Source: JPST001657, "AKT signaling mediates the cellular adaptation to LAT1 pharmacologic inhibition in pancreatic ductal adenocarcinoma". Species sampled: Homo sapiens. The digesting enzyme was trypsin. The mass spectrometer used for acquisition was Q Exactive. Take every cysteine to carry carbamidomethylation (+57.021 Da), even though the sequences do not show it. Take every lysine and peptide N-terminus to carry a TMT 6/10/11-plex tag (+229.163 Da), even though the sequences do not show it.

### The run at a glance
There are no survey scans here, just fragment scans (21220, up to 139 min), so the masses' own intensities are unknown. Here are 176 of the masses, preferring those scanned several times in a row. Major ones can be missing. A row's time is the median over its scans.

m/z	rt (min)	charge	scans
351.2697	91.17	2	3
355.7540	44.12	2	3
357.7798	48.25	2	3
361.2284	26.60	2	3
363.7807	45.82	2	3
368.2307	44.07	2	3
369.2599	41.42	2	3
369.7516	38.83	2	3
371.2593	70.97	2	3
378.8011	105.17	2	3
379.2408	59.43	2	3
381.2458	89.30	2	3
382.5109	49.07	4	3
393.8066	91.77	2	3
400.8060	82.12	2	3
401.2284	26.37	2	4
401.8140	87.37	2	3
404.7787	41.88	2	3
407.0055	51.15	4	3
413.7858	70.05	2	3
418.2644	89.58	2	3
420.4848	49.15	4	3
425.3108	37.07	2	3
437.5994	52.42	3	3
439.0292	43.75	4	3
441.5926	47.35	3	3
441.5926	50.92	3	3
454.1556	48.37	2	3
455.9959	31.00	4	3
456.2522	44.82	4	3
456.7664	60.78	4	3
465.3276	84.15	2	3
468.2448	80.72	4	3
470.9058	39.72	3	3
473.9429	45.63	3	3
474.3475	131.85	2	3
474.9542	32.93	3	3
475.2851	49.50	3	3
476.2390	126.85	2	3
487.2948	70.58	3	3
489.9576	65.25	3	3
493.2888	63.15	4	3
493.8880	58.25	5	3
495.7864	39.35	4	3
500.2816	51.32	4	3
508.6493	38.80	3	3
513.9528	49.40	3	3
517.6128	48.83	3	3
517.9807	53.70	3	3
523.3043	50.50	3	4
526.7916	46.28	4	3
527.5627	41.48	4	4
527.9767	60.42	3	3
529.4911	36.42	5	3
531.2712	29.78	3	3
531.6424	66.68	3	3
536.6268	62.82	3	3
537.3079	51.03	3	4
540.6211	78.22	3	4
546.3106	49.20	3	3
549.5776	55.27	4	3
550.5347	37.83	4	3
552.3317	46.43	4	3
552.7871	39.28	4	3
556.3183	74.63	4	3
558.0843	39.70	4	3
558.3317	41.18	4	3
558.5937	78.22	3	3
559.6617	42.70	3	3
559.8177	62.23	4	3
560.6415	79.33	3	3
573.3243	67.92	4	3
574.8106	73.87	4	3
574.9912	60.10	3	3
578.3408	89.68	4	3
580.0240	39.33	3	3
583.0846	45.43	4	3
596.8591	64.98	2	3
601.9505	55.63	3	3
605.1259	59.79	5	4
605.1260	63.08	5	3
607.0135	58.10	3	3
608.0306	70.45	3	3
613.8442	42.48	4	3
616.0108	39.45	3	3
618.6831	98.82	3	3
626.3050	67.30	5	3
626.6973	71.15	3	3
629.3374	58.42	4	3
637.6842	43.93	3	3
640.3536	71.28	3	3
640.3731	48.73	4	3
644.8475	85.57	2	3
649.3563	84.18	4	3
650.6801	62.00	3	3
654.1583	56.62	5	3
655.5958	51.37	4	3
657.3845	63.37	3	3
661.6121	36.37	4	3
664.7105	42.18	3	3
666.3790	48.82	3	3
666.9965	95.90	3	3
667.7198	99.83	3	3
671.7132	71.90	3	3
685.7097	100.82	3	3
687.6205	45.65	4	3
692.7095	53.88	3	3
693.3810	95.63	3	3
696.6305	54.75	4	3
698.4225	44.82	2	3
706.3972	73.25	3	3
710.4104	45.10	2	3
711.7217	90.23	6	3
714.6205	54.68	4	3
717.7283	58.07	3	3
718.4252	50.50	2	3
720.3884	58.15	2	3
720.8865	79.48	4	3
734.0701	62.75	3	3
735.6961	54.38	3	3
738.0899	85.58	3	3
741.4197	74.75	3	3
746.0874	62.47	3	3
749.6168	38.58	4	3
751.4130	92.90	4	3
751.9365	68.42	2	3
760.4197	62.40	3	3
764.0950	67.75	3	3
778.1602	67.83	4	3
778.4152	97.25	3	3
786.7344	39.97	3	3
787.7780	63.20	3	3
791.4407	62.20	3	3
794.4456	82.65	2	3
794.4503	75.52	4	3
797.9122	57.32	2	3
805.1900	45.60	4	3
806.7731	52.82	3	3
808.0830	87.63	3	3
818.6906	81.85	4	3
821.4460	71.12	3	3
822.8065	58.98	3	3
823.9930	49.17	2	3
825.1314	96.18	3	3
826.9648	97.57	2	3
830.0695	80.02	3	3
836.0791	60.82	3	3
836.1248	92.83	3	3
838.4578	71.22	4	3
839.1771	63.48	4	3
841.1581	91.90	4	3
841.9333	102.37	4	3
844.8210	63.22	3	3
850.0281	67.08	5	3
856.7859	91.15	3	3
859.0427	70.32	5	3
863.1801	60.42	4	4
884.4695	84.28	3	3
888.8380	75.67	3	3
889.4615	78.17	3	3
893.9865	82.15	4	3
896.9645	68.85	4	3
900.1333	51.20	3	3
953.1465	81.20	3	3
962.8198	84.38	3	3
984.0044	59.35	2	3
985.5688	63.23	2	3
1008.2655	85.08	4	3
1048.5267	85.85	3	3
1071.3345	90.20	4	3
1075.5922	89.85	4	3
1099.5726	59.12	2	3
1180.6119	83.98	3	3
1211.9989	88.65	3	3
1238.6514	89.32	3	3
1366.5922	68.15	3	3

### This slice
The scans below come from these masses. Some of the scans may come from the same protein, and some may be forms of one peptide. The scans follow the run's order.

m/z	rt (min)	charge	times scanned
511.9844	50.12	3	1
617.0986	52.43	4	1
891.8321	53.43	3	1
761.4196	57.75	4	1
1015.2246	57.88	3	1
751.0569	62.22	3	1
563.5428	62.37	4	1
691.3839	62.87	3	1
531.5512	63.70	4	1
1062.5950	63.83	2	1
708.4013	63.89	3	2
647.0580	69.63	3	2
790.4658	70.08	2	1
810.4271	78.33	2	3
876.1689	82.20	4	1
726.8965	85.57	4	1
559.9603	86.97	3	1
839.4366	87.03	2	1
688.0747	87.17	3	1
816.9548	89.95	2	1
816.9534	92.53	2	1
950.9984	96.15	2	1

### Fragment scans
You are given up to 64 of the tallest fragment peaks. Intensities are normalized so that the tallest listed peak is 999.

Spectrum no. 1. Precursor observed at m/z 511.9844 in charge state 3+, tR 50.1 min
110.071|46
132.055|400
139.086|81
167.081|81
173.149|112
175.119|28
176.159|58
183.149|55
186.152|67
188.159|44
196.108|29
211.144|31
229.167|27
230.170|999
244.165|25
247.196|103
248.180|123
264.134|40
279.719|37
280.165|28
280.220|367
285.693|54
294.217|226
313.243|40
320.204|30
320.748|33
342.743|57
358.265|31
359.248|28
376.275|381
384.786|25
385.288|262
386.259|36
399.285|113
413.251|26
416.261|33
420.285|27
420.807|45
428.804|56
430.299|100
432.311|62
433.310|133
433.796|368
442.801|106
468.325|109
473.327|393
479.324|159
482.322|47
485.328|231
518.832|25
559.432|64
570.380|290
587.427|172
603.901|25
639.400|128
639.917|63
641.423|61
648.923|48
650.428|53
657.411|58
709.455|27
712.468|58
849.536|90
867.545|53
Putative peptide: KPLS[+79.9663]PPK
ID confidence: very high
Ions assigned:
230.170 → whole tag
285.693 → y3(2+)
294.217 → b1(2+)
320.204 → y4-H3PO4(2+)
342.743 → b2(2+)
358.265 → y1-H2O
359.248 → y1-NH3
376.275 → y1
399.285 → b3(2+)
433.796 → b4-H3PO4(2+)
473.327 → y2
479.324 → p-H3PO4(3+)
482.322 → b5-H3PO4(2+)
559.432 → a1
570.380 → y3
587.427 → b1
639.400 → y4-H3PO4
849.536 → y6-H3PO4

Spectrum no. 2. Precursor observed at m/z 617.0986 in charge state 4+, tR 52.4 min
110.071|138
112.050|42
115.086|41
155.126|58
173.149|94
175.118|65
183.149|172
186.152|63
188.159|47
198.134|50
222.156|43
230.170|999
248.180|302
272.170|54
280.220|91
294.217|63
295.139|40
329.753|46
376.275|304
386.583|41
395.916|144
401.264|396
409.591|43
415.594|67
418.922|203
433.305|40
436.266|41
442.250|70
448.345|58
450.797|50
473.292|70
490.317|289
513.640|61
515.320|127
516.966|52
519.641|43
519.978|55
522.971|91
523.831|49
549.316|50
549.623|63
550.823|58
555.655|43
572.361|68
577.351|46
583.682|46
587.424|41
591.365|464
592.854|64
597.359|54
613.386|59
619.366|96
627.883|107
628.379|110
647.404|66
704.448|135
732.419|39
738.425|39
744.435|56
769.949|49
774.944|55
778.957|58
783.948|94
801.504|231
Putative peptide: KVDVERS[+79.9663]PGGTPLTNK
ID confidence: high
Alternative assignments: KVDVERSPGGT[+79.9663]PLTNK [very low]
The peaks do not settle the modification site.
Ions assigned (best match):
230.170 → whole tag
294.217 → b1(2+)
376.275 → y1
395.916 → b6(3+)
401.264 → b3(2+)
450.797 → b4(2+)
473.292 → y2-NH3
490.317 → y2
515.320 → b5(2+)
587.424 → b1
591.365 → y3
627.883 → b7-H3PO4(2+)
628.379 → b7-H3PO4(2+) isotope
704.448 → y4
783.948 → b11-H3PO4(2+)
801.504 → y5

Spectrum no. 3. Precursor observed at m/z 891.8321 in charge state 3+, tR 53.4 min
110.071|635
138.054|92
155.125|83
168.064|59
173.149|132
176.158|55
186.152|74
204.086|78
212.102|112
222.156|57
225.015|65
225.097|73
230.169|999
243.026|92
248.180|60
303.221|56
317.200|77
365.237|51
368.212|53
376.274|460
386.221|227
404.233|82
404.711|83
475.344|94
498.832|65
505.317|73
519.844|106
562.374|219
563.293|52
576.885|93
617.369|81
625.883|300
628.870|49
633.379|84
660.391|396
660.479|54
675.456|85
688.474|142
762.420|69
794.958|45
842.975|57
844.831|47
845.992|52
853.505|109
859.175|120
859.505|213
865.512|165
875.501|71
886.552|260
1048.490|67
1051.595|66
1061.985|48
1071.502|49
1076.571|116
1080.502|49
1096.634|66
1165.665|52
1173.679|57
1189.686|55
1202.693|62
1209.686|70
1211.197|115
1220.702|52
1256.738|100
Putative peptide: TKPPRPDS[+79.9663]PATTPNISVK
ID confidence: very high
Ions assigned:
230.169 → whole tag
303.221 → a1
376.274 → y1
475.344 → y2
519.844 → b5(2+)
562.374 → y3
563.293 → internal-PPRPD
617.369 → b7-NH3(2+)
625.883 → b7(2+)
628.870 → y10(2+)
660.391 → b8-H3PO4(2+)
660.479 → a2
675.456 → y4
688.474 → b2
794.958 → b11-H3PO4(2+)
859.175 → p-H3PO4(3+)
859.505 → p-H3PO4(3+) isotope
886.552 → y6
1256.738 → y10

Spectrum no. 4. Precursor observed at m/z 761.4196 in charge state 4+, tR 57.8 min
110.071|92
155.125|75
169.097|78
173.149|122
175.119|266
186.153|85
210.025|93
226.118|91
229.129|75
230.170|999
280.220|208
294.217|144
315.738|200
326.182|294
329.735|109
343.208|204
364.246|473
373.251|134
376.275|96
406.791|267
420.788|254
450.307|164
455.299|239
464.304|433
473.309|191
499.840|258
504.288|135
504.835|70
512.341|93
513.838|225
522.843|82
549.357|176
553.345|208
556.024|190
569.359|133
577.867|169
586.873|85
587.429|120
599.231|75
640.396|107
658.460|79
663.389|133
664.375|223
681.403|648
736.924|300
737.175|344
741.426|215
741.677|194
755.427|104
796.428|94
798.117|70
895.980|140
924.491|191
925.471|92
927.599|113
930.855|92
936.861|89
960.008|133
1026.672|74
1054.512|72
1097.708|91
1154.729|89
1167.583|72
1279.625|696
Putative peptide: KAS[+79.9663]LSVAGPGKPQEEDQPLPAR
ID confidence: high
Alternative assignments: KASLS[+79.9663]VAGPGKPQEEDQPLPAR [very low]
The peaks do not settle the modification site.
Ions assigned (best match):
169.097 → internal-PA
175.119 → y1
226.118 → internal-PQ
229.129 → y2-NH3
230.170 → whole tag
294.217 → b1(2+)
326.182 → y3-NH3
329.735 → b2(2+)
343.208 → y3
364.246 → b3-H3PO4(2+)
420.788 → b4-H3PO4(2+)
464.304 → b5-H3PO4(2+)
504.288 → b5-H2O(2+)
512.341 → internal-PGK
513.838 → b6-H3PO4(2+)
549.357 → b7-H3PO4(2+)
553.345 → y5
569.359 → internal-GPGK
577.867 → b8-H3PO4(2+)
587.429 → b1
599.231 → internal-PQEED
640.396 → internal-GKPQ
658.460 → b2
664.375 → y6-NH3
681.403 → y6
736.924 → p-H3PO4(4+)
737.175 → p-H3PO4(4+) isotope
796.428 → y7
895.980 → y14(2+)
924.491 → y15(2+)
925.471 → y8
927.599 → b5-H3PO4
960.008 → y16(2+)
1026.672 → b6-H3PO4
1054.512 → y9
1097.708 → b7-H3PO4
1154.729 → b8-H3PO4
1279.625 → y11

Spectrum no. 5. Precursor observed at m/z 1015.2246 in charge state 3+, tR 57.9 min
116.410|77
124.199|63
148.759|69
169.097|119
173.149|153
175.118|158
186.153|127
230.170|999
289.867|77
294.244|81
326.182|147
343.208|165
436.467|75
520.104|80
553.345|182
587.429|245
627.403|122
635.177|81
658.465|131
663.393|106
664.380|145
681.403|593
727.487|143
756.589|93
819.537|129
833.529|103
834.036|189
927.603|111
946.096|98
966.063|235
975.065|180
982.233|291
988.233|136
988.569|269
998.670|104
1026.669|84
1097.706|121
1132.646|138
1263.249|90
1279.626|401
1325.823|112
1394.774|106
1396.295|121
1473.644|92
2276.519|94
Putative peptide: KAS[+79.9663]LSVAGPGKPQEEDQPLPAR picked at isotope +1
ID confidence: moderate
Alternative assignments: KASLS[+79.9663]VAGPGKPQEEDQPLPAR picked at isotope +1 [very low]
The peaks do not settle the modification site.
Ions assigned (best match):
169.097 → internal-PA
175.118 → y1
230.170 → whole tag
326.182 → y3-NH3
343.208 → y3
553.345 → y5
587.429 → b1
658.465 → b2
664.380 → y6-NH3
681.403 → y6
727.487 → b3-H3PO4
833.529 → b11-H3PO4(2+)
834.036 → b11-H3PO4(2+) isotope
927.603 → b5-H3PO4
946.096 → b13-H3PO4(2+)
982.233 → p-H3PO4(3+)
1026.669 → b6-H3PO4
1097.706 → b7-H3PO4
1132.646 → b16-H3PO4(2+)
1279.626 → y11

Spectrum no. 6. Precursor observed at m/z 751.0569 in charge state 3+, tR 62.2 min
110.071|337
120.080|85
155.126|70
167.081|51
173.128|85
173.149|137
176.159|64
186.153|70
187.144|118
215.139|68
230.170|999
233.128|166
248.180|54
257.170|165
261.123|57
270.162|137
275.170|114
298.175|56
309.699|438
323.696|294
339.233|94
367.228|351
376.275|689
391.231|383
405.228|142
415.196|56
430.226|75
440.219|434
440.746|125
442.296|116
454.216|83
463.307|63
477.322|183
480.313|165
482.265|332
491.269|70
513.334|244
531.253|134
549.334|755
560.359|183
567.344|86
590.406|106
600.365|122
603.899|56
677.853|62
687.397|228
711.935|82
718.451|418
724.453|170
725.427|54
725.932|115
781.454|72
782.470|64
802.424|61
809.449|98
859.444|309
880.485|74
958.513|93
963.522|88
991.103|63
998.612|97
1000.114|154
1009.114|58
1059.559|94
Putative peptide: HLS[+79.9663]PYATLTVGDSSHK
ID confidence: very high
Ions assigned:
110.071 → immonium H
187.144 → internal-TL-CO
215.139 → internal-TL
230.170 → whole tag
233.128 → internal-PY-CO
257.170 → y2(2+)
261.123 → internal-PY
275.170 → b3-H3PO4(2+)
323.696 → b4-H3PO4(2+)
339.233 → a1
367.228 → b1
376.275 → y1
405.228 → b5-H3PO4(2+)
430.226 → y6(2+)
440.746 → b6-H3PO4(2+)
454.216 → b5(2+)
480.313 → b2
491.269 → b7-H3PO4(2+)
513.334 → y2
531.253 → b7-H2O(2+)
549.334 → b3-H3PO4
600.365 → y3
687.397 → y4
802.424 → y5
809.449 → b5-H3PO4
859.444 → y6
880.485 → b6-H3PO4
958.513 → y7
1059.559 → y8

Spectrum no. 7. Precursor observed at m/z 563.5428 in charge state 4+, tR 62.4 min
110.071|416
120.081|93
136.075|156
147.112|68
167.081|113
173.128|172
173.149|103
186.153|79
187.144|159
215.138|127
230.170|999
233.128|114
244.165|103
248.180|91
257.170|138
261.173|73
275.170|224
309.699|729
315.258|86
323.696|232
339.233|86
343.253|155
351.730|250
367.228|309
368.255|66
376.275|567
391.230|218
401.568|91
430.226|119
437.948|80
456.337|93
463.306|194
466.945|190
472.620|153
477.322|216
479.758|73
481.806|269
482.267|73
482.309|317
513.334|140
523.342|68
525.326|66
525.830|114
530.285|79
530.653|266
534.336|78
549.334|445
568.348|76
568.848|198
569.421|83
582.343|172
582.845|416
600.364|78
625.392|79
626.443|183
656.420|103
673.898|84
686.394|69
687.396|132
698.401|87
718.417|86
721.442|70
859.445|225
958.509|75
Same neutral mass as scan 6, in a different charge state and at about the same time. The peaks in common include scan 6's y1, y2, y2(2+), y3, y4, y6, y6(2+) and y7.
Putative peptide: HLS[+79.9663]PYATLTVGDSSHK
ID confidence: very high
Ions assigned:
110.071 → immonium H
136.075 → immonium Y
230.170 → whole tag
257.170 → y2(2+)
275.170 → b3-H3PO4(2+)
323.696 → b4-H3PO4(2+)
339.233 → a1
367.228 → b1
376.275 → y1
430.226 → y6(2+)
479.758 → y7(2+)
513.334 → y2
530.285 → y8(2+)
549.334 → b3-H3PO4
600.364 → y3
687.396 → y4
859.445 → y6
958.509 → y7

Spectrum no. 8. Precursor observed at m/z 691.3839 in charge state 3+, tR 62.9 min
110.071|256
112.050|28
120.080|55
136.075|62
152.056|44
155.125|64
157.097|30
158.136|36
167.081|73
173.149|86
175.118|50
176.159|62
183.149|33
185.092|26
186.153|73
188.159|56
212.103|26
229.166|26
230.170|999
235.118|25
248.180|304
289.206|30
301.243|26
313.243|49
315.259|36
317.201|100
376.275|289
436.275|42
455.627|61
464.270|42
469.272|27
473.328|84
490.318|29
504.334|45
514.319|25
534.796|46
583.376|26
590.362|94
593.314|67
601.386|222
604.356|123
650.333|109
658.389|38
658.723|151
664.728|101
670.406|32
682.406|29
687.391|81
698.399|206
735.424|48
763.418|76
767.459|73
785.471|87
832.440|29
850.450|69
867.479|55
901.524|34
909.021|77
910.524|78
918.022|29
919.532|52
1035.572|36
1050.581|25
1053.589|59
Putative peptide: SFEGLSKPS[+79.9663]PQK
ID confidence: very high
Ions assigned:
120.080 → immonium F
230.170 → whole tag
289.206 → a1
317.201 → b1
376.275 → y1
436.275 → a2
464.270 → b2
504.334 → y2
583.376 → y3-H2O
593.314 → b3
601.386 → y3
604.356 → b7(2+)
650.333 → b4
658.723 → p-H3PO4(3+)
670.406 → y4-H3PO4
687.391 → b9-H3PO4(2+)
735.424 → a5
763.418 → b5
767.459 → y5-H3PO4
832.440 → b6-H2O
850.450 → b6

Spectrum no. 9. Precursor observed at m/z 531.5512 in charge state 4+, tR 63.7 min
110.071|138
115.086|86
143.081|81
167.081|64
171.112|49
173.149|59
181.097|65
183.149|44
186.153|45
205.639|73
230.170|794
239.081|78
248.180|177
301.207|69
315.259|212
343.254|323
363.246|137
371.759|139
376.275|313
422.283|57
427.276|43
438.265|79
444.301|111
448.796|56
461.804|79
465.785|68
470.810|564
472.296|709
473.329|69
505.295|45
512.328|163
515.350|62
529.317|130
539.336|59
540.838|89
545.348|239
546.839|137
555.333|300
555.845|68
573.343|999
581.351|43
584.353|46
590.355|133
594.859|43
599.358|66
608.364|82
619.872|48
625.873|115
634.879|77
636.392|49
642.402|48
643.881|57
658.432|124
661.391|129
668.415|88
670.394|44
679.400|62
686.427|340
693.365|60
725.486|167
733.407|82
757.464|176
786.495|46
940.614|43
Putative peptide: IETIAASST[+79.9663]PTPIRK
ID confidence: high
Ions assigned:
115.086 → internal-AA-CO
143.081 → internal-AA
230.170 → whole tag
315.259 → a1
343.254 → b1
363.246 → y4-NH3(2+)
371.759 → y4(2+)
376.275 → y1
422.283 → y5(2+)
444.301 → a2
461.804 → y6-H2O(2+)
470.810 → y6(2+)
472.296 → b2
512.328 → y7-H3PO4(2+)
515.350 → y2-NH3
545.348 → a3
555.333 → b3-H2O
555.845 → y8-H3PO4(2+)
573.343 → b3
599.358 → y9-H3PO4(2+)
634.879 → y10-H3PO4(2+)
658.432 → a4
668.415 → b4-H2O
670.394 → y11-H3PO4(2+)
686.427 → b4
725.486 → y4-NH3
757.464 → b5
940.614 → y6

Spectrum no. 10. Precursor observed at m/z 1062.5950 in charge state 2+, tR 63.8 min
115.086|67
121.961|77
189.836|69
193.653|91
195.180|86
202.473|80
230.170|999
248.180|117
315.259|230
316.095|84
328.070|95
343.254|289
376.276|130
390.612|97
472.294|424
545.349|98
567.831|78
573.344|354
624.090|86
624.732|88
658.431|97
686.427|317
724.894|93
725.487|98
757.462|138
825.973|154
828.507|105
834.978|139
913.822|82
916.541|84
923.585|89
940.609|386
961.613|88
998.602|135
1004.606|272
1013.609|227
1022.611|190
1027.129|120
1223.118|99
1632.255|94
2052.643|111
Putative peptide: IETIAASST[+79.9663]PTPIRK picked at isotope +1
ID confidence: low
Alternative assignments: IETIAAS[+79.9663]STPTPIRK picked at isotope +1 [very low]; IETIAASS[+79.9663]TPTPIRK picked at isotope +1 [very low]
The peaks do not settle the modification site.
Ions assigned (best match):
230.170 → whole tag
315.259 → a1
343.254 → b1
376.276 → y1
472.294 → b2
545.349 → a3
573.344 → b3
658.431 → a4
686.427 → b4
725.487 → y4-NH3
757.462 → b5
828.507 → b6
923.585 → y6-NH3
940.609 → y6

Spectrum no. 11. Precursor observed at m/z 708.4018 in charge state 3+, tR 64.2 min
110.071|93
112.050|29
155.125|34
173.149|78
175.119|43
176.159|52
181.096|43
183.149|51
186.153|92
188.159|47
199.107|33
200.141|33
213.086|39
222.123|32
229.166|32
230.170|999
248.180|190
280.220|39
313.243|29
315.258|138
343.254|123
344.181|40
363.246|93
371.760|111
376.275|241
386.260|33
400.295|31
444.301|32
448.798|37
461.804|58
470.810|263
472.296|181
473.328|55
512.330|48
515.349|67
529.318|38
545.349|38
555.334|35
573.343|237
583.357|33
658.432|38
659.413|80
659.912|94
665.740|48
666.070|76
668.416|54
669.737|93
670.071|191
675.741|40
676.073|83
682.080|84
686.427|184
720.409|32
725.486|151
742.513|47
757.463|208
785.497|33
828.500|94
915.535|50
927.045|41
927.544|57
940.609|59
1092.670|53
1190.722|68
The same neutral mass as scan 9, in a different charge state and at about the same time. The peaks in common include that scan's b2, b3, b4, b5, y1, y4(2+), y6 and y6(2+).
Putative peptide: IETIAASST[+79.9663]PTPIRK
ID confidence: high
Ions assigned:
181.096 → internal-PT-H2O
199.107 → internal-PT
230.170 → whole tag
315.258 → a1
343.254 → b1
344.181 → internal-ETI
363.246 → y4-NH3(2+)
371.760 → y4(2+)
376.275 → y1
444.301 → a2
461.804 → y6-H2O(2+)
470.810 → y6(2+)
472.296 → b2
512.330 → y7-H3PO4(2+)
515.349 → y2-NH3
545.349 → a3
555.334 → b3-H2O
573.343 → b3
658.432 → a4
668.416 → b4-H2O
675.741 → p-H3PO4(3+)
676.073 → p-H3PO4(3+) isotope
686.427 → b4
725.486 → y4-NH3
742.513 → y4
757.463 → b5
828.500 → b6
915.535 → b7
940.609 → y6

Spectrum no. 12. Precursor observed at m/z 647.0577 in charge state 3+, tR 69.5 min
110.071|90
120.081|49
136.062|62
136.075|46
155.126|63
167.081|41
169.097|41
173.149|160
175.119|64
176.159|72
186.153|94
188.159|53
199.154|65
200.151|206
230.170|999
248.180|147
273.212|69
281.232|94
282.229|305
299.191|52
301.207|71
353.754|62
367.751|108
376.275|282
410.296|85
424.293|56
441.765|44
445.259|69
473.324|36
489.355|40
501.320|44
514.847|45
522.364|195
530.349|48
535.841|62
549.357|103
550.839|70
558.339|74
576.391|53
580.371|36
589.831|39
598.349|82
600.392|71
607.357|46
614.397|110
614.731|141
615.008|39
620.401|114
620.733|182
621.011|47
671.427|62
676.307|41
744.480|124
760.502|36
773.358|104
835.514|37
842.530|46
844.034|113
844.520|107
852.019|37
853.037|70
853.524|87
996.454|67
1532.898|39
Putative peptide: ASGLLKS[+79.9663]PASLK
ID confidence: very high
Ions assigned:
230.170 → whole tag
273.212 → a1
301.207 → b1
376.275 → y1
445.259 → b3
489.355 → y2
514.847 → b6(2+)
530.349 → a4
549.357 → b7-H3PO4(2+)
558.339 → b4
576.391 → y3
589.831 → b7-NH3(2+)
598.349 → b7(2+)
614.397 → p-H3PO4(3+)
614.731 → p-H3PO4(3+) isotope
671.427 → b5
744.480 → y5

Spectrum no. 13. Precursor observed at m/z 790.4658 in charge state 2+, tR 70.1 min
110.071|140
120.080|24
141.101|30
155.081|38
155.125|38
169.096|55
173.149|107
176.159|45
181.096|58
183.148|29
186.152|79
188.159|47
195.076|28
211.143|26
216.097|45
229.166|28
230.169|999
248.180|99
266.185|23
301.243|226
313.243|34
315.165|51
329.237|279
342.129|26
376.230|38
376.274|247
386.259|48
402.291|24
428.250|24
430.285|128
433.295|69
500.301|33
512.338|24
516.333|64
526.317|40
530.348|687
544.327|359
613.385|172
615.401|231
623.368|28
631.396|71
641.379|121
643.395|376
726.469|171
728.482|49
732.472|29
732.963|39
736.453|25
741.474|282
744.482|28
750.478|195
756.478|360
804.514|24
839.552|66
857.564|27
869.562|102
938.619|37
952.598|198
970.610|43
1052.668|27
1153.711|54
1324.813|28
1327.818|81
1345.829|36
Putative peptide: VTNVLIT[+79.9663]PGK
ID confidence: very high
Ions assigned:
155.081 → internal-PG
216.097 → internal-TN
230.169 → whole tag
301.243 → a1
315.165 → internal-TNV
329.237 → b1
376.274 → y1
402.291 → a2
428.250 → internal-TNVL
430.285 → b2
433.295 → y2
512.338 → y3-H2O
516.333 → a3
526.317 → b3-H2O
530.348 → y3
544.327 → b3
613.385 → y4-H3PO4
615.401 → a4
643.395 → b4
726.469 → y5-H3PO4
728.482 → a5
741.474 → p-H3PO4(2+)
756.478 → b5
839.552 → y6-H3PO4
869.562 → b6
938.619 → y7-H3PO4
952.598 → b7-H3PO4
1052.668 → y8-H3PO4
1153.711 → y9-H3PO4

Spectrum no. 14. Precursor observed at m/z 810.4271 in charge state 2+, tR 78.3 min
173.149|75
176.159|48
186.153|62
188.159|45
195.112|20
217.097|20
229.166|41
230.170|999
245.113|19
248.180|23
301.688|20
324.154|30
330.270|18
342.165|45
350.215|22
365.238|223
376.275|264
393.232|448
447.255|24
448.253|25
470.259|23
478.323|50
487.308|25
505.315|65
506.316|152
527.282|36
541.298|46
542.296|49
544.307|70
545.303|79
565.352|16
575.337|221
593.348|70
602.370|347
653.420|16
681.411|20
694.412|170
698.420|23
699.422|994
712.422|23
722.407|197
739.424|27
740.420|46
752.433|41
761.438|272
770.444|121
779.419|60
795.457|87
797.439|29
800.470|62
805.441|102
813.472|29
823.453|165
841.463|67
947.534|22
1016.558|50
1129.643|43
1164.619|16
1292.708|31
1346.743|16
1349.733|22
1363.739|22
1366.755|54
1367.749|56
Putative peptide: YLS[+79.9663]FTPPEK
ID confidence: moderate
Alternative assignments: YLSFT[+79.9663]PPEK [very low]
The peaks do not settle the modification site.
Ions assigned (best match):
195.112 → internal-PP
230.170 → whole tag
324.154 → internal-PPE
350.215 → y4(2+)
365.238 → a1
376.275 → y1
393.232 → b1
478.323 → a2
487.308 → y2-H2O
505.315 → y2
506.316 → b2
575.337 → b3-H3PO4
602.370 → y3
681.411 → y4-H2O
699.422 → y4
722.407 → b4-H3PO4
761.438 → p-H3PO4(2+)
800.470 → y5
823.453 → b5-H3PO4
947.534 → y6
1016.558 → y7-H3PO4
1129.643 → y8-H3PO4

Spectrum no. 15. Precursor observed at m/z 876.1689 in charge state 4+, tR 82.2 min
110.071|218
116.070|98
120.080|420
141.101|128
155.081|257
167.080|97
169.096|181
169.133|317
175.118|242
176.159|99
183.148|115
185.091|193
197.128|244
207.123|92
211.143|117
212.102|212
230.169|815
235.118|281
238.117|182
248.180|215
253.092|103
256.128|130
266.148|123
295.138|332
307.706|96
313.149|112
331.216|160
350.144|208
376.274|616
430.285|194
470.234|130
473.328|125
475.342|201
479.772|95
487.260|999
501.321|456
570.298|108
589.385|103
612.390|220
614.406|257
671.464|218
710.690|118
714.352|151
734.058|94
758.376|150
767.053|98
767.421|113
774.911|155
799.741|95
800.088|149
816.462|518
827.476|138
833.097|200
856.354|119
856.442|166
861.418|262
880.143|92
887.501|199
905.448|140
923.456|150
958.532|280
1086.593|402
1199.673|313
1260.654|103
Putative peptide: TVAISDAAQLPHDYCTTPGGTLFSTT[+79.9663]PGGTR
ID confidence: high
Ions assigned:
110.071 → immonium H
120.080 → immonium F
155.081 → internal-PG
175.118 → y1
183.148 → internal-LP-CO
207.123 → internal-PH-CO
211.143 → internal-LP
212.102 → internal-PGG
230.169 → whole tag
235.118 → internal-PH
238.117 → internal-TPG-H2O
253.092 → internal-HD
256.128 → internal-TPG
313.149 → internal-TPGG
331.216 → b1
350.144 → internal-PHD
430.285 → b2
470.234 → y5-NH3
473.328 → a3
487.260 → y5
501.321 → b3
570.298 → y6-H3PO4
614.406 → b4
758.376 → y8-H3PO4
774.911 → b13(2+)
816.462 → b6
856.354 → y8
856.442 → b14(2+)
887.501 → b7
905.448 → y9-H3PO4
958.532 → b8
1086.593 → b9
1199.673 → b10

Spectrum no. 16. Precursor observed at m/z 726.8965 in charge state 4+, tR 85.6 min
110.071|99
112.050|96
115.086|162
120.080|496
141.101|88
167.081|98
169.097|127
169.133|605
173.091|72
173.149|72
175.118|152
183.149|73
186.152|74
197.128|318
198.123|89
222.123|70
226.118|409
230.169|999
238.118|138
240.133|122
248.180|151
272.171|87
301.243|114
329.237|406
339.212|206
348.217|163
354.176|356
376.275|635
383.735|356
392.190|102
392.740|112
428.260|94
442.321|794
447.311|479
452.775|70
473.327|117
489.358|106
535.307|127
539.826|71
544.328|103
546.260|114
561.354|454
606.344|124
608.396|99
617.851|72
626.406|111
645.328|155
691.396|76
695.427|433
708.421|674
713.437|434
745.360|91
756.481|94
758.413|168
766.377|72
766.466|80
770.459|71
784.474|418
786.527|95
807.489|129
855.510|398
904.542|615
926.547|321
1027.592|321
Putative peptide: VLPSSAAATPQQTS[+79.9663]PAALPVFNAK
ID confidence: moderate
Alternative assignments: VLPSSAAAT[+79.9663]PQQTSPAALPVFNAK [very low]; VLPSSAAATPQQT[+79.9663]SPAALPVFNAK [very low]
The peaks do not settle the modification site.
Ions assigned (best match):
120.080 → immonium F
141.101 → internal-PA-CO
169.097 → internal-PA
169.133 → internal-PV-CO
173.091 → internal-AT
197.128 → internal-PV
198.123 → internal-PQ-CO
226.118 → internal-PQ
230.169 → whole tag
240.133 → internal-PAA
301.243 → a1
329.237 → b1
354.176 → internal-PQQ
376.275 → y1
442.321 → b2
447.311 → y2
452.775 → y6(2+)
544.328 → y3-NH3
561.354 → y3
608.396 → b4-H2O
626.406 → b4
691.396 → y4-NH3
695.427 → b5-H2O
708.421 → y4
713.437 → b5
756.481 → a6
766.466 → b6-H2O
784.474 → b6
807.489 → y5
855.510 → b7
904.542 → y6
926.547 → b8
1027.592 → b9

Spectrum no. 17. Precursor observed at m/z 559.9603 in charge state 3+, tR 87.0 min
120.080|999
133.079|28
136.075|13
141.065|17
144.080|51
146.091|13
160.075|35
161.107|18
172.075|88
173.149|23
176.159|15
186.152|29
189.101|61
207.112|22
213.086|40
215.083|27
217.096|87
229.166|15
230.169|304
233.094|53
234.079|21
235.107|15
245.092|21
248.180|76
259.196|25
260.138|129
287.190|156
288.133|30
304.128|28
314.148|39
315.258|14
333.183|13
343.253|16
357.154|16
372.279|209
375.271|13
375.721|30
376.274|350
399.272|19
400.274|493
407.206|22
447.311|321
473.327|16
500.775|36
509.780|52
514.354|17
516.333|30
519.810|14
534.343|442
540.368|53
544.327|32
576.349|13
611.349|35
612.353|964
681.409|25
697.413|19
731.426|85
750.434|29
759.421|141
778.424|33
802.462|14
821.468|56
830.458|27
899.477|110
Putative peptide: GLPDFAS[+79.9663]FSAK
ID confidence: very high
Ions assigned:
120.080 → immonium F
207.112 → internal-FS-CO
213.086 → internal-PD
217.096 → internal-FS-H2O
230.169 → whole tag
235.107 → internal-FS
259.196 → a1
287.190 → b1
372.279 → a2
375.721 → y5-H3PO4(2+)
376.274 → y1
400.274 → b2
447.311 → y2
516.333 → y3-H2O
534.343 → y3
612.353 → b4
681.409 → y4
731.426 → a5
750.434 → y5-H3PO4
759.421 → b5
802.462 → a6
821.468 → y6-H3PO4
830.458 → b6
899.477 → b7-H3PO4

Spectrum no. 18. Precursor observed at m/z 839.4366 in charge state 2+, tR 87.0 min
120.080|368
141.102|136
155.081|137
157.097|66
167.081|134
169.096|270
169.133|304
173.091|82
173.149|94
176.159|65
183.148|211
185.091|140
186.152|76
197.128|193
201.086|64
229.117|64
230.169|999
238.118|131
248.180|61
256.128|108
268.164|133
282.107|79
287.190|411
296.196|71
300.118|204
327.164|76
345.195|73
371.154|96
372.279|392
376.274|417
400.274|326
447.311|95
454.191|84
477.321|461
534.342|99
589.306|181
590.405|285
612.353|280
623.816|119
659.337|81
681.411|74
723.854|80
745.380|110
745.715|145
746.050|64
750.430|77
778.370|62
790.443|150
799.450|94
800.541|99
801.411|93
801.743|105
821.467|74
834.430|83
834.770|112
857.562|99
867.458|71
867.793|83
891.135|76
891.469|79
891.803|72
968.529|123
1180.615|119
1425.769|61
Same neutral mass as scan 17, at another charge and at about the same time. Shared peaks include that scan's b1, b2, b4, y1, y2, y3 and y4.
Putative peptide: GLPDFAS[+79.9663]FSAK
ID confidence: very high
Ions assigned:
120.080 → immonium F
230.169 → whole tag
287.190 → b1
372.279 → a2
376.274 → y1
400.274 → b2
447.311 → y2
534.342 → y3
612.353 → b4
681.411 → y4
750.430 → y5-H3PO4
790.443 → p-H3PO4(2+)
821.467 → y6-H3PO4
968.529 → y7-H3PO4
1180.615 → y9-H3PO4

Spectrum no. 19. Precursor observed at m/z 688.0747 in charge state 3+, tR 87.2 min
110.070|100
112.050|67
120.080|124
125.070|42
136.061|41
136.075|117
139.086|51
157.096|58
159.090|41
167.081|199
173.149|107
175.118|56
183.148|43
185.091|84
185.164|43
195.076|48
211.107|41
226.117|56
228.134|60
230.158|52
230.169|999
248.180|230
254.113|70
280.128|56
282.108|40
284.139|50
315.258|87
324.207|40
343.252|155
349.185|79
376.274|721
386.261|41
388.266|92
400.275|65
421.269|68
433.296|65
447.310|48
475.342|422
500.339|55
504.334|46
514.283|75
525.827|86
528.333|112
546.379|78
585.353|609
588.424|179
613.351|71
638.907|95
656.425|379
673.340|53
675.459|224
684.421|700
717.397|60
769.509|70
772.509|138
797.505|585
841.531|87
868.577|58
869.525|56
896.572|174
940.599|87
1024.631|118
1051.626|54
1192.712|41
Putative peptide: LGQGVLVQVS[+79.9663]PSLVK
ID confidence: very high
Ions assigned:
157.096 → internal-GV
167.081 → internal-PS-H2O
185.091 → internal-PS
228.134 → internal-VQ
230.169 → whole tag
315.258 → a1
343.252 → b1
376.274 → y1
400.275 → b2
421.269 → y6-H3PO4(2+)
475.342 → y2
500.339 → a3
528.333 → b3
585.353 → b4
588.424 → y3
656.425 → a5
675.459 → y4
684.421 → b5
769.509 → a6
772.509 → y5
797.505 → b6
841.531 → y6-H3PO4
868.577 → a7
896.572 → b7
940.599 → y7-H3PO4
1024.631 → b8
1192.712 → b10-H3PO4

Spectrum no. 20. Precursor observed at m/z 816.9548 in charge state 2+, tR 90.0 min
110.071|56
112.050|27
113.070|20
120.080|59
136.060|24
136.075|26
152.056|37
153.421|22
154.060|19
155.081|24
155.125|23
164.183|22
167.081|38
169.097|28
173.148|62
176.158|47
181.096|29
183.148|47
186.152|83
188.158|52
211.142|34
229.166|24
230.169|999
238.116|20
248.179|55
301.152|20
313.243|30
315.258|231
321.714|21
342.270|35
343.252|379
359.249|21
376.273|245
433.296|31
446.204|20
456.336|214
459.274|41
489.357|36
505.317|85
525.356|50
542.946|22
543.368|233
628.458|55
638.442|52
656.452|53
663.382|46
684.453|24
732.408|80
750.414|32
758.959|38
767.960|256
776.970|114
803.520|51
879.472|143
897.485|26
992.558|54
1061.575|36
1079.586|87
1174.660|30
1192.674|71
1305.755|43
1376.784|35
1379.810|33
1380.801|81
Putative peptide: IISIFS[+79.9663]GTEK
ID confidence: very high
Ions assigned:
120.080 → immonium F
230.169 → whole tag
315.258 → a1
343.252 → b1
359.249 → y1-NH3
376.273 → y1
456.336 → b2
505.317 → y2
525.356 → b3-H2O
543.368 → b3
628.458 → a4
638.442 → b4-H2O
656.452 → b4
663.382 → y4
732.408 → y5-H3PO4
767.960 → p-H3PO4(2+)
803.520 → b5
879.472 → y6-H3PO4
992.558 → y7-H3PO4
1079.586 → y8-H3PO4
1192.674 → y9-H3PO4

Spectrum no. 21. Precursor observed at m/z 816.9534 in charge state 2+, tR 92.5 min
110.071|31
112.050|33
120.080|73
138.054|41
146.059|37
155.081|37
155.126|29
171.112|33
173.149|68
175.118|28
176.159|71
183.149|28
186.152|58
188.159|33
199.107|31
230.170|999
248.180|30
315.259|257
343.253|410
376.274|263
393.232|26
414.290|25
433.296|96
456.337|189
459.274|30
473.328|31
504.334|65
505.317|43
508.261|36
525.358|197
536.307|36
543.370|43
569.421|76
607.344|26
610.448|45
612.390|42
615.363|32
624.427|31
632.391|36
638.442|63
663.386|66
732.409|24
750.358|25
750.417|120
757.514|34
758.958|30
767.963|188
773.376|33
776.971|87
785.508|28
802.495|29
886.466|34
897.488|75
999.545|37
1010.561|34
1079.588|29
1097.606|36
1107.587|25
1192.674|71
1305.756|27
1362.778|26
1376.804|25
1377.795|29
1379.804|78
The same precursor as scan 20, but 3 min later. A modification may sit on another residue here, which would move the fragments between the two sites. The peaks in common include that scan's b1, b2, y1, y2 and y4.
Putative peptide: IIS[+79.9663]IFSGTEK
ID confidence: very high
Ions assigned:
120.080 → immonium F
230.170 → whole tag
315.259 → a1
343.253 → b1
376.274 → y1
456.337 → b2
505.317 → y2
525.358 → b3-H3PO4
638.442 → b4-H3PO4
663.386 → y4
732.409 → y5-H2O
750.417 → y5
767.963 → p-H3PO4(2+)
785.508 → b5-H3PO4
897.488 → y6
1010.561 → y7
1079.588 → y8-H3PO4
1192.674 → y9-H3PO4

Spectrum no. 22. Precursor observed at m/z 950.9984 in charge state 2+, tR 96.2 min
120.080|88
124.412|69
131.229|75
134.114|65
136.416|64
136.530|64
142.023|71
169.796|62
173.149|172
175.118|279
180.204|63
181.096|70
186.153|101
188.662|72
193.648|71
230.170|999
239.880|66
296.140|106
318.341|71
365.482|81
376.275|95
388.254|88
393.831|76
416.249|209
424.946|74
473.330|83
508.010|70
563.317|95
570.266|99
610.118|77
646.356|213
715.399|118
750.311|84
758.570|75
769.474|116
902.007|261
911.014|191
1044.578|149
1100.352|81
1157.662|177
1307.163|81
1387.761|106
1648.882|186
Putative peptide: WFT[+79.9663]LSSGQGQVLLR
ID confidence: high
Ions assigned:
120.080 → immonium F
175.118 → y1
230.170 → whole tag
388.254 → a1
416.249 → b1
563.317 → b2
646.356 → b3-H3PO4
902.007 → p-H3PO4(2+)
1044.578 → y10
1157.662 → y11
1387.761 → y13-H3PO4

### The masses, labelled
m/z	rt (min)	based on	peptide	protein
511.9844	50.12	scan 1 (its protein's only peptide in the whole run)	KPLS[+79.9663]PPK	PRDM2 (rests on one peptide)
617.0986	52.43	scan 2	KVDVERS[+79.9663]PGGTPLTNK (site uncertain)	PRR11
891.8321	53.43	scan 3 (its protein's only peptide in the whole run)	TKPPRPDS[+79.9663]PATTPNISVK	ELF1 (rests on one peptide)
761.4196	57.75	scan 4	KAS[+79.9663]LSVAGPGKPQEEDQPLPAR (site uncertain)	NEK4
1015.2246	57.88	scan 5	KAS[+79.9663]LSVAGPGKPQEEDQPLPAR picked at isotope +1 (site uncertain)	NEK4
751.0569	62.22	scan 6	HLS[+79.9663]PYATLTVGDSSHK	ESYT1
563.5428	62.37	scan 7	HLS[+79.9663]PYATLTVGDSSHK	ESYT1
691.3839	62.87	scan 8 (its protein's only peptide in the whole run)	SFEGLSKPS[+79.9663]PQK	TOGARAM1 (rests on one peptide)
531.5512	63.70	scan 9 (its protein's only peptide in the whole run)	IETIAASST[+79.9663]PTPIRK	AGAP3 (rests on one peptide)
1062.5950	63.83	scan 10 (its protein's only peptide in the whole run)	IETIAASST[+79.9663]PTPIRK picked at isotope +1 (site uncertain)	AGAP3 (rests on one peptide)
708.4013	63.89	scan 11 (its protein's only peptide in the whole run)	IETIAASST[+79.9663]PTPIRK	AGAP3 (rests on one peptide)
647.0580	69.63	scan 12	ASGLLKS[+79.9663]PASLK	NEK4
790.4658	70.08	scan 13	VTNVLIT[+79.9663]PGK	PRR11
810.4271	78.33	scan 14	YLS[+79.9663]FTPPEK (site uncertain)	PAK2
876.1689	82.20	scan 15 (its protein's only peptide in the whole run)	TVAISDAAQLPHDYCTTPGGTLFSTT[+79.9663]PGGTR	EIF4EBP2 (rests on one peptide)
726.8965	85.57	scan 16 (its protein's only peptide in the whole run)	VLPSSAAATPQQTS[+79.9663]PAALPVFNAK (site uncertain)	EPC1 (rests on one peptide)
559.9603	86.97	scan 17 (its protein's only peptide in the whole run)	GLPDFAS[+79.9663]FSAK	DECR2 (rests on one peptide)
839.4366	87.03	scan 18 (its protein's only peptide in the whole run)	GLPDFAS[+79.9663]FSAK	DECR2 (rests on one peptide)
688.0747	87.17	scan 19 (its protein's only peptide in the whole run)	LGQGVLVQVS[+79.9663]PSLVK	EXOSC2 (rests on one peptide)
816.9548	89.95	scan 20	IISIFS[+79.9663]GTEK	PAK2
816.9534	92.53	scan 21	IIS[+79.9663]IFSGTEK	PAK2
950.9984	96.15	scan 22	WFT[+79.9663]LSSGQGQVLLR	ESYT1

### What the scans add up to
- Scans 2 and 13: 2 peptides of Proline-rich protein 11 (PRR11, Q96HE9). These scans cover residues 281-290 and 301-316 of its 360 residues.
- Scans 4, 5 and 12: 2 peptides of Serine/threonine-protein kinase Nek4 (NEK4, P51957). These scans cover residues 334-345 and 637-658 of its 841 residues.
- Scans 6, 7 and 22: 2 peptides of Extended synaptotagmin-1 (ESYT1, Q9BSJ8). These scans cover residues 818-833 and 894-907 of its 1104 residues.
- Scans 14, 20 and 21: 2 peptides of Serine/threonine-protein kinase PAK 2 (PAK2, Q13177). These scans cover residues 53-62 and 139-147 of its 524 residues.